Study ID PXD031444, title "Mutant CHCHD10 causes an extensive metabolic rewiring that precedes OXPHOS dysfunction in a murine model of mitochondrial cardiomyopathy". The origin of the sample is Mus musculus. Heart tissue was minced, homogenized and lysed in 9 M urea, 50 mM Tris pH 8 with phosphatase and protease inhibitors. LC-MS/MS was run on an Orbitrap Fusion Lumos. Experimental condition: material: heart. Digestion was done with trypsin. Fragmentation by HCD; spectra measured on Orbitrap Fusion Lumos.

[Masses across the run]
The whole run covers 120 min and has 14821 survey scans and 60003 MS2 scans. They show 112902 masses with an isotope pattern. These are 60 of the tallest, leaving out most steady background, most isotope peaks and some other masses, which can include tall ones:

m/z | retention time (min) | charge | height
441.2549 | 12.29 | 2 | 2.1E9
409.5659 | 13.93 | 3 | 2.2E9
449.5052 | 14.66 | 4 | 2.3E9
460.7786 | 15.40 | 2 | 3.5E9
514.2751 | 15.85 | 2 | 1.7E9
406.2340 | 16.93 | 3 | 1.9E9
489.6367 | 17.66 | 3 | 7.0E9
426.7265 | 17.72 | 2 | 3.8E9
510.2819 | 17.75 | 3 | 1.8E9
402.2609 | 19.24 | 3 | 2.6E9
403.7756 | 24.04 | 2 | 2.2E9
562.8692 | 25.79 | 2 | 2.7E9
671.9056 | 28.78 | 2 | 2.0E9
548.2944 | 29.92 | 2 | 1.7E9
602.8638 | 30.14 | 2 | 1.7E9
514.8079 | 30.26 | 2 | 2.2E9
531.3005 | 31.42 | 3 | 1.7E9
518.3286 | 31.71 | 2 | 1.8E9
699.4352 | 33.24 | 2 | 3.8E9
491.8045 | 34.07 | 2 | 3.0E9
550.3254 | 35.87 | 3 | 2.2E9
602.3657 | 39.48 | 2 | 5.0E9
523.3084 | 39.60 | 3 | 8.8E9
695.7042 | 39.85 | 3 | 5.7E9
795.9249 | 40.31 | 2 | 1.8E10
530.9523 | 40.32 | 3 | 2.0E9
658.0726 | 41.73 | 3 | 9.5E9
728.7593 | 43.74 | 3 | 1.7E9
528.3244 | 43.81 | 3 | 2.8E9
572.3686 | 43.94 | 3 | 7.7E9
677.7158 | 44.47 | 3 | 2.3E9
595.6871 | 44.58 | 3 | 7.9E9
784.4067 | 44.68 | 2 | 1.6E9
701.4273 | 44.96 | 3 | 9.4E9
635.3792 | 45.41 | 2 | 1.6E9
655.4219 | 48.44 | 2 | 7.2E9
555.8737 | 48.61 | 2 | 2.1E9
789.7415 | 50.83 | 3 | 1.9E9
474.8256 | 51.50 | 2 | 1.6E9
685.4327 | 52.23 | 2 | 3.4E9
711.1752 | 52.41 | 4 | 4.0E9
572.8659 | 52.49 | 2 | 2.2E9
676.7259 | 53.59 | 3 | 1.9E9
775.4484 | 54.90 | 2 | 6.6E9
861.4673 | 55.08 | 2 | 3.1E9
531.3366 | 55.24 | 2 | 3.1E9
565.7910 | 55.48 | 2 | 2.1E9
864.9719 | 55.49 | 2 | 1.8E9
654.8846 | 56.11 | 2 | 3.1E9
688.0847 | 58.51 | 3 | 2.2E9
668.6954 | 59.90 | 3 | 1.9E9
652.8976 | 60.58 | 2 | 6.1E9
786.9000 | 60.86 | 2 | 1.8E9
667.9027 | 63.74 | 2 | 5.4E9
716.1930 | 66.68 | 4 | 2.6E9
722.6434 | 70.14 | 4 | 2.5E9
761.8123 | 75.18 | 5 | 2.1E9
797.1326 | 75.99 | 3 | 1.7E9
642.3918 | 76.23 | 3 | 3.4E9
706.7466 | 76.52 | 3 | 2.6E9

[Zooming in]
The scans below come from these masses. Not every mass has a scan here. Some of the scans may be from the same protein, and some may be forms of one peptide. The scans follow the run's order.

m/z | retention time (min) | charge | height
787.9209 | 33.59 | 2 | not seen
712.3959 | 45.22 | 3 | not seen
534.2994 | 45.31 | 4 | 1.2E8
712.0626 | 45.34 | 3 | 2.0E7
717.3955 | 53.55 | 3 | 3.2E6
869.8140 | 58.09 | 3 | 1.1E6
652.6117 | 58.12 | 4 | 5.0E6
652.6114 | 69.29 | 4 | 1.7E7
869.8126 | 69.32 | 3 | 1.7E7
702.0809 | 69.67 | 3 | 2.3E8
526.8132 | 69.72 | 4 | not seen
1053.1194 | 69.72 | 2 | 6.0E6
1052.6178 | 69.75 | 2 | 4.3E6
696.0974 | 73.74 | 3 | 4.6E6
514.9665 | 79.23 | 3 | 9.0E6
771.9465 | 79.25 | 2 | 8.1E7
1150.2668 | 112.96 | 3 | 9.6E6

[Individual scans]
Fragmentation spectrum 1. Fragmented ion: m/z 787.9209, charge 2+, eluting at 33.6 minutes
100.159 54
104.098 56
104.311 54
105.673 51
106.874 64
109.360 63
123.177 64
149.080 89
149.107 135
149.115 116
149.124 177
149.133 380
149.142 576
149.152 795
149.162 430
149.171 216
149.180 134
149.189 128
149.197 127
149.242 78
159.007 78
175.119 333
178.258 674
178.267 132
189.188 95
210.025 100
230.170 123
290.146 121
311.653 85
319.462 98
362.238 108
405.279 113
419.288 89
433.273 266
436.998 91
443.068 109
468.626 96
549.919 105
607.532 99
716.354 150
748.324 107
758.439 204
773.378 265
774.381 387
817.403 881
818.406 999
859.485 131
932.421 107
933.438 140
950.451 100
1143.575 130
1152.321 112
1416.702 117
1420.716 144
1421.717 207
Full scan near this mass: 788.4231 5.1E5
Possible sequences:
- [TMTpro]-GAPLN[Deamidated]TPVTEDR (confidence 0.99)
Protein: Electron transfer flavoprotein-ubiquinone oxidoreductase, mitochondrial (Etfdh, Q921G7)
Explained peaks: 175.119 = y1, 290.146 = y2, 362.238 = b1, 405.279 = a2, 433.273 = b2, 716.354 = y6, 758.439 = b5, 817.403 = y7, 859.485 = b6, 932.421 = y8

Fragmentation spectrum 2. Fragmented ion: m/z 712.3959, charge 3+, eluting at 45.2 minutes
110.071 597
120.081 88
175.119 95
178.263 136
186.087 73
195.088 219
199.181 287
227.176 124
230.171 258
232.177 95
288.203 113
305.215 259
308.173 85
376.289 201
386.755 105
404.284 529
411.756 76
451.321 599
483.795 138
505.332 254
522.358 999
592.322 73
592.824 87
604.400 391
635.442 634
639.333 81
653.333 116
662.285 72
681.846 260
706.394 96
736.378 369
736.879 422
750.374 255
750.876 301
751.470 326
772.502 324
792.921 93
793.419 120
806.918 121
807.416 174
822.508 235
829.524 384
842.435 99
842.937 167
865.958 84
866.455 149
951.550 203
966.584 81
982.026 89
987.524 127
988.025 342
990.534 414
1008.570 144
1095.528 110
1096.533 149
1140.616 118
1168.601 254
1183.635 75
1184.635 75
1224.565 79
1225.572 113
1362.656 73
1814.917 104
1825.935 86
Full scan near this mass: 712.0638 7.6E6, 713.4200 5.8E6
Possible sequences:
- [TMTpro]-VTVFAEGC[Carbamidomethyl]HGHLAK[TMTpro] with an M+1 precursor (confidence 0.99)
Protein: Electron transfer flavoprotein-ubiquinone oxidoreductase, mitochondrial (Etfdh, Q921G7)
Explained peaks: 110.071 = immonium H, 120.081 = immonium F, 195.088 = int HG, 305.215 = whole tag, 308.173 = int GHL, 376.289 = a1, 386.755 = y4^2+, 404.284 = b1, 451.321 = y1, 483.795 = y6^2+, 505.332 = b2, 522.358 = y2, 592.322 = y8^2+, 592.824 = y8^2+ isotope, 604.400 = b3, 635.442 = y3, 653.333 = b9^2+, 681.846 = b10^2+, 706.394 = p-NH3^3+, 750.374 = b11^2+, 750.876 = b11^2+ isotope, 751.470 = b4, 772.502 = y4, 806.918 = b12^2+, 807.416 = b12^2+ isotope, 822.508 = b5, 829.524 = y5, 842.435 = b13^2+, 842.937 = b13^2+ isotope, 865.958 = y13^2+, 866.455 = y13^2+ isotope, 951.550 = b6, 966.584 = y6, 1008.570 = b7, 1168.601 = b8, 1183.635 = y8, 1184.635 = y8 isotope

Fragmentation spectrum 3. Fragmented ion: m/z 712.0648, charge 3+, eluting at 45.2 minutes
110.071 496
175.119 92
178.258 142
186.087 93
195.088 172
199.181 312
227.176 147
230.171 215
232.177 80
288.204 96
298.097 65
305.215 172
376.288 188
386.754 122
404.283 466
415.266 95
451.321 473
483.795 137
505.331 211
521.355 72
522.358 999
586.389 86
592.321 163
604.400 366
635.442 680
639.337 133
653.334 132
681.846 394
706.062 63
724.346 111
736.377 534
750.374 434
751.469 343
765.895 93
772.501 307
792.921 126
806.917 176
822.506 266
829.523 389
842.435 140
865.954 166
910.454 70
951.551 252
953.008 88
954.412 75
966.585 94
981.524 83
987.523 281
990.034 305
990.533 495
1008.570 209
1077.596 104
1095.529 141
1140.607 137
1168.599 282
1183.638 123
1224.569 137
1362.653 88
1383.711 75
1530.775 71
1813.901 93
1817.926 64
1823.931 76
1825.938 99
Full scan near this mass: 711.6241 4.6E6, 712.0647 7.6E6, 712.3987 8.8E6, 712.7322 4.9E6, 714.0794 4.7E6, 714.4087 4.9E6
Possible sequences:
- [TMTpro]-VTVFAEGC[Carbamidomethyl]HGHLAK[TMTpro] (confidence 0.99)
Protein: Electron transfer flavoprotein-ubiquinone oxidoreductase, mitochondrial (Etfdh, Q921G7)
Explained peaks: 110.071 = immonium H, 195.088 = int HG, 298.097 = int C[Carbamidomethyl]H, 305.215 = whole tag, 376.288 = a1, 386.754 = y4^2+, 404.283 = b1, 415.266 = y5^2+, 451.321 = y1, 483.795 = y6^2+, 505.331 = b2, 522.358 = y2, 586.389 = b3-H2O, 592.321 = y8^2+, 604.400 = b3, 635.442 = y3, 653.334 = b9^2+, 681.846 = b10^2+, 706.062 = p-H2O^3+, 750.374 = b11^2+, 751.469 = b4, 765.895 = y11^2+, 772.501 = y4, 806.917 = b12^2+, 822.506 = b5, 829.523 = y5, 842.435 = b13^2+, 865.954 = y13^2+, 951.551 = b6, 966.585 = y6, 1008.570 = b7, 1140.607 = a8, 1168.599 = b8, 1183.638 = y8, 1383.711 = y10, 1530.775 = y11

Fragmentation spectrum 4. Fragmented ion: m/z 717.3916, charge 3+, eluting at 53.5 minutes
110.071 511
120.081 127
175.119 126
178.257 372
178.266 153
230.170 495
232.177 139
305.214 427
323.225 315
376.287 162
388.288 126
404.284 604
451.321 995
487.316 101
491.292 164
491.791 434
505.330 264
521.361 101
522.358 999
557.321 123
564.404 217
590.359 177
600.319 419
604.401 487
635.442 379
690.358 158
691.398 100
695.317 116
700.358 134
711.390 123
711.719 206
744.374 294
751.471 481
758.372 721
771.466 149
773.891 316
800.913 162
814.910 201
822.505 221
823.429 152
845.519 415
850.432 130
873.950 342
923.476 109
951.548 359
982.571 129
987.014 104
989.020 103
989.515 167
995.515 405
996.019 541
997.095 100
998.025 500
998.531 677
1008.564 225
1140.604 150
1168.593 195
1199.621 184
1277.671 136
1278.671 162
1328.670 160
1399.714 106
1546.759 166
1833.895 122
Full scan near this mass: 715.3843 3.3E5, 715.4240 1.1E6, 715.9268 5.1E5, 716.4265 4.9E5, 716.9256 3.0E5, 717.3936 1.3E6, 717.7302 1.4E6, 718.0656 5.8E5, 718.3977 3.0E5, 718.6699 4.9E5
Relative to scan 3, this peptide measures about 15.98 Da heavier. Shared peaks include scan 3's b4, b5, b6, b7, b8, y1, y2 and y3. Shifted by that mass, divided by the ion's charge: scan 3's b11^2+ to 758.372, b12^2+ to 814.910, b13^2+ to 850.432, y5 to 845.519, y6 to 982.571.
Possible sequences:
- [TMTpro]-VTVFAEGC[Carbamidomethyl]HGH[Oxidation]LAK[TMTpro] (confidence 0.75)
- something unlisted (confidence 0.25)
Protein: Electron transfer flavoprotein-ubiquinone oxidoreductase, mitochondrial (Etfdh, Q921G7), if the peptide is right
Explained peaks: 110.071 = immonium H, 120.081 = immonium F, 305.214 = whole tag, 376.287 = a1, 404.284 = b1, 451.321 = y1, 487.316 = b2-H2O, 491.791 = y6^2+, 505.330 = b2, 522.358 = y2, 600.319 = y8^2+, 604.401 = b3, 635.442 = y3, 700.358 = y10^2+, 711.390 = p-H2O^3+, 711.719 = p-NH3^3+, 751.471 = b4, 758.372 = b11^2+, 771.466 = y4-NH3, 773.891 = y11^2+, 814.910 = b12^2+, 822.505 = b5, 823.429 = y12^2+, 845.519 = y5, 850.432 = b13^2+, 873.950 = y13^2+, 951.548 = b6, 982.571 = y6, 1008.564 = b7, 1140.604 = a8, 1168.593 = b8, 1199.621 = y8, 1328.670 = y9, 1399.714 = y10

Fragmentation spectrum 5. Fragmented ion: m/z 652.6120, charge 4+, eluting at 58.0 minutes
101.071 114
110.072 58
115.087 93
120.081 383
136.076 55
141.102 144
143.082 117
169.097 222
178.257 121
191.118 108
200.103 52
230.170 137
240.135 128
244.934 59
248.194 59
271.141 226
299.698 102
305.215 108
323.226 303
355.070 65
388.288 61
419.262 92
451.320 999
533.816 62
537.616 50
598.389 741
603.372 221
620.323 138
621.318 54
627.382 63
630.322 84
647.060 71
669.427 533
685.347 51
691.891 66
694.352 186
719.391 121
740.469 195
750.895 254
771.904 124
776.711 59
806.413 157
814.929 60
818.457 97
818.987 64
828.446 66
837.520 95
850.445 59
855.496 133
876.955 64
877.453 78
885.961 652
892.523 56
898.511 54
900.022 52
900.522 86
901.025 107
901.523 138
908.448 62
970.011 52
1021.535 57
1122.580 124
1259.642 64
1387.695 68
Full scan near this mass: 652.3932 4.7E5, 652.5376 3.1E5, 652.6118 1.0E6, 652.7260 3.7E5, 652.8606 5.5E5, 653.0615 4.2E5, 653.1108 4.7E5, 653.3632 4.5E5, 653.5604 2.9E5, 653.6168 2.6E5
Possible sequences:
- [TMTpro]-AAQIGAHTLSGAC[Carbamidomethyl]LDPAAFK[TMTpro] (confidence 0.90)
Protein: Electron transfer flavoprotein-ubiquinone oxidoreductase, mitochondrial (Etfdh, Q921G7)
Explained peaks: 101.071 = immonium Q, 110.072 = immonium H, 115.087 = int AA-CO, 120.081 = immonium F, 141.102 = int PA-CO, 143.082 = int AA, 169.097 = int PA, 200.103 = int AQ, 240.135 = int PAA, 299.698 = y2^2+, 305.215 = whole tag, 419.262 = y5^2+, 451.320 = y1, 598.389 = y2, 669.427 = y3, 691.891 = b12^2+, 740.469 = y4, 771.904 = b13^2+, 828.446 = b14^2+, 837.520 = y5, 876.955 = b15-H2O^2+, 877.453 = b15-NH3^2+, 885.961 = b15^2+, 970.011 = b17^2+

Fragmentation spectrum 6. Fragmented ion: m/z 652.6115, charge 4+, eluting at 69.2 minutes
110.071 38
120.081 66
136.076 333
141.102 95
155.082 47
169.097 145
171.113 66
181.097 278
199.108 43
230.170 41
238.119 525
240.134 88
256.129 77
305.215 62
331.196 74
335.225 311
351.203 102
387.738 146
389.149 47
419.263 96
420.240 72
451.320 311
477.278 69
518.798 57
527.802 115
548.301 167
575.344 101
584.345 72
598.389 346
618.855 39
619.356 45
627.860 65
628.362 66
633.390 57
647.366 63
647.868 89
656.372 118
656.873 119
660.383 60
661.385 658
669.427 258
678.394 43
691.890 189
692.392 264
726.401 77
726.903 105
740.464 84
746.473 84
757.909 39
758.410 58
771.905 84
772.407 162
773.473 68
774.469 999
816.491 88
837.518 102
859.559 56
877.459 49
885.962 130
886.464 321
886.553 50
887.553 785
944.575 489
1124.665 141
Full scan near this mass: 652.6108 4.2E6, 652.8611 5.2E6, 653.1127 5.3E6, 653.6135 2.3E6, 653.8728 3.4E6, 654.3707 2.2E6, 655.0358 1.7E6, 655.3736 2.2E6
The same precursor as scan 5, but 11 min later. Recurring here: scan 5's b13^2+, b15^2+, y1, y2, y3, y4, y5 and y5^2+.
Possible sequences:
- [TMTpro]-AAQIGAHTLSGAC[Carbamidomethyl]LDPAAFK[TMTpro] (confidence 0.99)
Protein: Electron transfer flavoprotein-ubiquinone oxidoreductase, mitochondrial (Etfdh, Q921G7)
Explained peaks: 110.071 = immonium H, 120.081 = immonium F, 240.134 = int PAA, 305.215 = whole tag, 389.149 = int C[Carbamidomethyl]LD, 419.263 = y5^2+, 451.320 = y1, 477.278 = b7^2+, 518.798 = b8-H2O^2+, 527.802 = b8^2+, 575.344 = b3, 584.345 = b9^2+, 598.389 = y2, 618.855 = b10-H2O^2+, 619.356 = b10-H2O^2+ isotope, 627.860 = b10^2+, 628.362 = b10^2+ isotope, 647.366 = b11-H2O^2+, 647.868 = b11-H2O^2+ isotope, 656.372 = b11^2+, 656.873 = b11^2+ isotope, 669.427 = y3, 691.890 = b12^2+, 692.392 = b12^2+ isotope, 740.464 = y4, 771.905 = b13^2+, 816.491 = b6, 837.518 = y5, 885.962 = b15^2+

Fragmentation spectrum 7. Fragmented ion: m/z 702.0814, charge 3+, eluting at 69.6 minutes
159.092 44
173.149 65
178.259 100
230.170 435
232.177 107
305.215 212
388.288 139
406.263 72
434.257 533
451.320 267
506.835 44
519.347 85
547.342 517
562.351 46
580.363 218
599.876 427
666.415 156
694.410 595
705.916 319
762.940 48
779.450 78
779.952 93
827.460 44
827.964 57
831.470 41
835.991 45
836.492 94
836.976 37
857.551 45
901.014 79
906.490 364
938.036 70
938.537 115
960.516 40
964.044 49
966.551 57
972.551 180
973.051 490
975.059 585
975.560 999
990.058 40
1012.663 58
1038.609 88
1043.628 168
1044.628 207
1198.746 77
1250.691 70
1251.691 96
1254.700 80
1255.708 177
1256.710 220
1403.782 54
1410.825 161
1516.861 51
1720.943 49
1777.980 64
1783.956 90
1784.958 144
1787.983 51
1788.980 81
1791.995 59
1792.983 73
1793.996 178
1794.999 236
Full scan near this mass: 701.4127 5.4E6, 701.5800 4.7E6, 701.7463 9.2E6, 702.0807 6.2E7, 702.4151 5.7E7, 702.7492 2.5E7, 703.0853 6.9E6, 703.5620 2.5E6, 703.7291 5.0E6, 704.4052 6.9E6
Possible sequences:
- [TMTpro]-ELFPDWK[TMTpro]EK[TMTpro] (confidence 0.99)
Protein: Electron transfer flavoprotein-ubiquinone oxidoreductase, mitochondrial (Etfdh, Q921G7)
Explained peaks: 159.092 = immonium W, 305.215 = whole tag, 406.263 = a1, 434.257 = b1, 451.320 = y1, 506.835 = y3^2+, 519.347 = a2, 547.342 = b2, 562.351 = y2-H2O, 580.363 = y2, 599.876 = y4^2+, 666.415 = a3, 694.410 = b3, 705.916 = y6^2+, 762.940 = b7^2+, 779.450 = y7^2+, 779.952 = y7^2+ isotope, 827.460 = b8^2+, 827.964 = b8^2+ isotope, 831.470 = int PDWK[TMTpro], 835.991 = y8^2+, 906.490 = b5, 960.516 = int PDWK[TMTpro]E, 1012.663 = y3, 1198.746 = y4, 1410.825 = y6

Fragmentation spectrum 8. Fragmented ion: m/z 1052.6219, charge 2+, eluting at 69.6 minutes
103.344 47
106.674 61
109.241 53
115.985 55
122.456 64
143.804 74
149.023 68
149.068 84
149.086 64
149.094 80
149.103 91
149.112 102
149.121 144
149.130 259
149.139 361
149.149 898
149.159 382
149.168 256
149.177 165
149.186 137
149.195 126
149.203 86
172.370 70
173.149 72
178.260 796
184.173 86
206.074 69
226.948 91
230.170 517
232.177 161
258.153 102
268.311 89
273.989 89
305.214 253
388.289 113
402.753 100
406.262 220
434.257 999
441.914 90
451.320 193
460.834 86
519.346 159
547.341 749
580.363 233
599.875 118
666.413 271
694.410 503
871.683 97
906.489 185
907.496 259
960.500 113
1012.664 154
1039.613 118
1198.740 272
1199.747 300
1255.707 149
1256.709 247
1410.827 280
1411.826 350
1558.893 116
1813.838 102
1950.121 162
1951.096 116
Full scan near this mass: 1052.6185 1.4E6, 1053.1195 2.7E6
The same neutral mass as scan 7, in a different charge state and at about the same time. Shared peaks include that scan's b3, b5, y1, y2, y3, y4, y4^2+ and y6.
Possible sequences:
- [TMTpro]-ELFPDWK[TMTpro]EK[TMTpro] (confidence 0.99)
Protein: Electron transfer flavoprotein-ubiquinone oxidoreductase, mitochondrial (Etfdh, Q921G7)
Explained peaks: 305.214 = whole tag, 406.262 = a1, 434.257 = b1, 451.320 = y1, 519.346 = a2, 547.341 = b2, 580.363 = y2, 599.875 = y4^2+, 666.413 = a3, 694.410 = b3, 906.489 = b5, 1012.664 = y3, 1198.740 = y4, 1199.747 = y4 isotope, 1410.827 = y6, 1411.826 = y6 isotope

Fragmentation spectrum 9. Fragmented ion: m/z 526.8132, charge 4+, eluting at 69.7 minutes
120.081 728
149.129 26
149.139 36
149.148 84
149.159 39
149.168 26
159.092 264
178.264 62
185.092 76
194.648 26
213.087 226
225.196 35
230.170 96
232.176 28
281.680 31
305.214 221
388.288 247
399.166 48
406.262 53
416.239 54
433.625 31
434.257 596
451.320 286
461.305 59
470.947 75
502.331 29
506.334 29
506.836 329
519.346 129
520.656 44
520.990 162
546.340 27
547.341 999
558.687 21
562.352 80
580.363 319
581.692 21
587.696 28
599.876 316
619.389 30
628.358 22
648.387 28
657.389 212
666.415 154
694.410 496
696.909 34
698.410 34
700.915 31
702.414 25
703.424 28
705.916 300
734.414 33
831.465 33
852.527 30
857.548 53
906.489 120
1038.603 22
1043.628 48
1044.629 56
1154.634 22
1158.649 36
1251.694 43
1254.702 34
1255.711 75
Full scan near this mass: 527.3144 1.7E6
The same neutral mass as scan 7, in a different charge state and at about the same time. Recurring here: that scan's b2, b3, b5, y1, y2, y3^2+, y4^2+ and y6^2+.
Possible sequences:
- [TMTpro]-ELFPDWK[TMTpro]EK[TMTpro] (confidence 0.99)
Protein: Electron transfer flavoprotein-ubiquinone oxidoreductase, mitochondrial (Etfdh, Q921G7)
Explained peaks: 120.081 = immonium F, 159.092 = immonium W, 185.092 = int PD-CO, 213.087 = int PD, 281.680 = y2-H2O^2+, 305.214 = whole tag, 399.166 = int PDW, 406.262 = a1, 434.257 = b1, 451.320 = y1, 470.947 = y6^3+, 506.836 = y3^2+, 519.346 = a2, 547.341 = b2, 562.352 = y2-H2O, 580.363 = y2, 599.876 = y4^2+, 619.389 = int WK[TMTpro], 648.387 = y5-H2O^2+, 657.389 = y5^2+, 666.415 = a3, 694.410 = b3, 696.909 = y6-H2O^2+, 705.916 = y6^2+, 734.414 = int DWK[TMTpro], 831.465 = int PDWK[TMTpro], 906.489 = b5

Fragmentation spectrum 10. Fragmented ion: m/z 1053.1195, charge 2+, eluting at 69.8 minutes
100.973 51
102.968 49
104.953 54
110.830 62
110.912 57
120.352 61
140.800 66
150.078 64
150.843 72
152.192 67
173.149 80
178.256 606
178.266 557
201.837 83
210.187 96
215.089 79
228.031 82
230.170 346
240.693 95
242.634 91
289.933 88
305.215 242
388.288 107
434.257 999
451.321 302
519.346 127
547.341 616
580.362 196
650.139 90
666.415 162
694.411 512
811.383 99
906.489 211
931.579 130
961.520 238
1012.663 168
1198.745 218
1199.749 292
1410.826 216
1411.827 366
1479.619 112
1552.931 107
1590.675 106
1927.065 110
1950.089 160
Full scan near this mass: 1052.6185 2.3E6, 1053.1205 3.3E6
Possible sequences:
- [TMTpro]-ELFPDWK[TMTpro]EK[TMTpro] with an M+1 precursor (confidence 0.99)
Protein: Electron transfer flavoprotein-ubiquinone oxidoreductase, mitochondrial (Etfdh, Q921G7)
Explained peaks: 305.215 = whole tag, 434.257 = b1, 451.321 = y1, 519.346 = a2, 547.341 = b2, 580.362 = y2, 666.415 = a3, 694.411 = b3, 906.489 = b5, 1012.663 = y3, 1198.745 = y4, 1199.749 = y4 isotope, 1410.826 = y6, 1411.827 = y6 isotope

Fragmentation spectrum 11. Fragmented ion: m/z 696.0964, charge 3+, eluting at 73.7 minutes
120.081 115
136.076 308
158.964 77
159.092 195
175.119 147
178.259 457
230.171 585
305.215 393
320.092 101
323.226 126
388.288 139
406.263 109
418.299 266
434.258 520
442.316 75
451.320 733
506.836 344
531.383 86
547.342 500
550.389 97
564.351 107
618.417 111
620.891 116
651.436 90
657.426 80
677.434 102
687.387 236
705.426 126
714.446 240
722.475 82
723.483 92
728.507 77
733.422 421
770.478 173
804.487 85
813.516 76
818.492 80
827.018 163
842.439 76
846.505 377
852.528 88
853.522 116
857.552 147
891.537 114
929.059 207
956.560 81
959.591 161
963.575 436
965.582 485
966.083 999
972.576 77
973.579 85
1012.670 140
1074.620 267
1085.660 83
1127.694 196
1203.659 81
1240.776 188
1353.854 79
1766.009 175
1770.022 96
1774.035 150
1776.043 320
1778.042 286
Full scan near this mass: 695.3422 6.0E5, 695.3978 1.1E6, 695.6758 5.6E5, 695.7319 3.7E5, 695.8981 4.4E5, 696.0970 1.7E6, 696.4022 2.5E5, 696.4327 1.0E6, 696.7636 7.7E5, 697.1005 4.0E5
Possible sequences:
- [TMTpro]-ELWIIDEK[TMTpro]K[TMTpro] (confidence 0.99)
Protein: Electron transfer flavoprotein-ubiquinone oxidoreductase, mitochondrial (Etfdh, Q921G7)
Explained peaks: 159.092 = immonium W, 305.215 = whole tag, 406.263 = a1, 434.258 = b1, 442.316 = y2^2+, 451.320 = y1, 506.836 = y3^2+, 547.342 = b2, 564.351 = y4^2+, 620.891 = y5^2+, 677.434 = y6^2+, 705.426 = a3, 733.422 = b3, 770.478 = y7^2+, 818.492 = b8^2+, 827.018 = y8^2+, 846.505 = b4, 959.591 = b5, 1012.670 = y3, 1074.620 = b6, 1127.694 = y4, 1203.659 = b7, 1240.776 = y5, 1353.854 = y6

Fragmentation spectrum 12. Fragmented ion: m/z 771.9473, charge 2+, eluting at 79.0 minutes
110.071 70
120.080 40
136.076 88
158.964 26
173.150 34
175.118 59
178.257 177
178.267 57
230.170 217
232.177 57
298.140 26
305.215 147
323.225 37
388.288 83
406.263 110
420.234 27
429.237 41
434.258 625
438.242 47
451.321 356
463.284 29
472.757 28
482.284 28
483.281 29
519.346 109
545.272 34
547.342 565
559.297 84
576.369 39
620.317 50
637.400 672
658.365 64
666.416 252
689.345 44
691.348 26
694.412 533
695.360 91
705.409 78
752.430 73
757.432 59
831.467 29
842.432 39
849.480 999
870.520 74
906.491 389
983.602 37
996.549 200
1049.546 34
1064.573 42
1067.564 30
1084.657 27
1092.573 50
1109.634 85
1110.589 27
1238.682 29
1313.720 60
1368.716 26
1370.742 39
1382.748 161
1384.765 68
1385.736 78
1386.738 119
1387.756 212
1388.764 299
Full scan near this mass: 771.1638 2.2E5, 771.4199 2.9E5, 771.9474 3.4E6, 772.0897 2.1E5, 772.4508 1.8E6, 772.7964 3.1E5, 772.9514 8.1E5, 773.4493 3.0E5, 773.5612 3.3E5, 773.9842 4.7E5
Compared with scan 7, this peptide measures about 561.34 Da lighter. The peaks in common include that scan's b1, b2, b3, b5 and y1. Shifted by that mass: scan 7's y4 to 637.400 (y2 here), y6 to 849.480 (y4 here).
Possible sequences:
- [TMTpro]-ELFPDWK[TMTpro] (confidence 0.99)
Protein: Electron transfer flavoprotein-ubiquinone oxidoreductase, mitochondrial (Etfdh, Q921G7)
Explained peaks: 120.080 = immonium F, 305.215 = whole tag, 406.263 = a1, 434.258 = b1, 451.321 = y1, 519.346 = a2, 547.342 = b2, 637.400 = y2, 666.416 = a3, 694.412 = b3, 752.430 = y3, 831.467 = y4-H2O, 849.480 = y4, 906.491 = b5, 996.549 = y5, 1064.573 = a6, 1092.573 = b6, 1109.634 = y6

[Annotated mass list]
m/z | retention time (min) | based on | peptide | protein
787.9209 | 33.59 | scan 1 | [TMTpro]-GAPLN[Deamidated]TPVTEDR | Etfdh
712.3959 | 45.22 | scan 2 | [TMTpro]-VTVFAEGC[Carbamidomethyl]HGHLAK[TMTpro] with an M+1 precursor | Etfdh
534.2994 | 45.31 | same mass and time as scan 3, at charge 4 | [TMTpro]-VTVFAEGC[Carbamidomethyl]HGHLAK[TMTpro] | Etfdh
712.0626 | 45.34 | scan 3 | [TMTpro]-VTVFAEGC[Carbamidomethyl]HGHLAK[TMTpro] | Etfdh
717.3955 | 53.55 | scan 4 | [TMTpro]-VTVFAEGC[Carbamidomethyl]HGH[Oxidation]LAK[TMTpro] (uncertain) | Etfdh, if the peptide is right
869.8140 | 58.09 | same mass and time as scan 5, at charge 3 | [TMTpro]-AAQIGAHTLSGAC[Carbamidomethyl]LDPAAFK[TMTpro] | Etfdh
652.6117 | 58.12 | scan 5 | [TMTpro]-AAQIGAHTLSGAC[Carbamidomethyl]LDPAAFK[TMTpro] | Etfdh
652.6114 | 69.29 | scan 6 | [TMTpro]-AAQIGAHTLSGAC[Carbamidomethyl]LDPAAFK[TMTpro] | Etfdh
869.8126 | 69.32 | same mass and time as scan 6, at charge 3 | [TMTpro]-AAQIGAHTLSGAC[Carbamidomethyl]LDPAAFK[TMTpro] | Etfdh
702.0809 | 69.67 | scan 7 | [TMTpro]-ELFPDWK[TMTpro]EK[TMTpro] | Etfdh
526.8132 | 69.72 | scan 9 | [TMTpro]-ELFPDWK[TMTpro]EK[TMTpro] | Etfdh
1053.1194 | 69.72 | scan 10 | [TMTpro]-ELFPDWK[TMTpro]EK[TMTpro] with an M+1 precursor | Etfdh
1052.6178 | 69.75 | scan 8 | [TMTpro]-ELFPDWK[TMTpro]EK[TMTpro] | Etfdh
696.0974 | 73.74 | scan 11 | [TMTpro]-ELWIIDEK[TMTpro]K[TMTpro] | Etfdh
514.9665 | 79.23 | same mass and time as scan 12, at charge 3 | [TMTpro]-ELFPDWK[TMTpro] | Etfdh
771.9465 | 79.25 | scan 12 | [TMTpro]-ELFPDWK[TMTpro] | Etfdh
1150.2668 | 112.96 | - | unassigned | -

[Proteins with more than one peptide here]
- Scans 1, 2, 3, 5, 6, 7, 8, 9, 10, 11 and 12: 6 peptides of Electron transfer flavoprotein-ubiquinone oxidoreductase, mitochondrial (Etfdh, Q921G7). These scans cover residues 105-145, 240-253 and 276-284 of its 616 residues. Scan 4 may belong here too.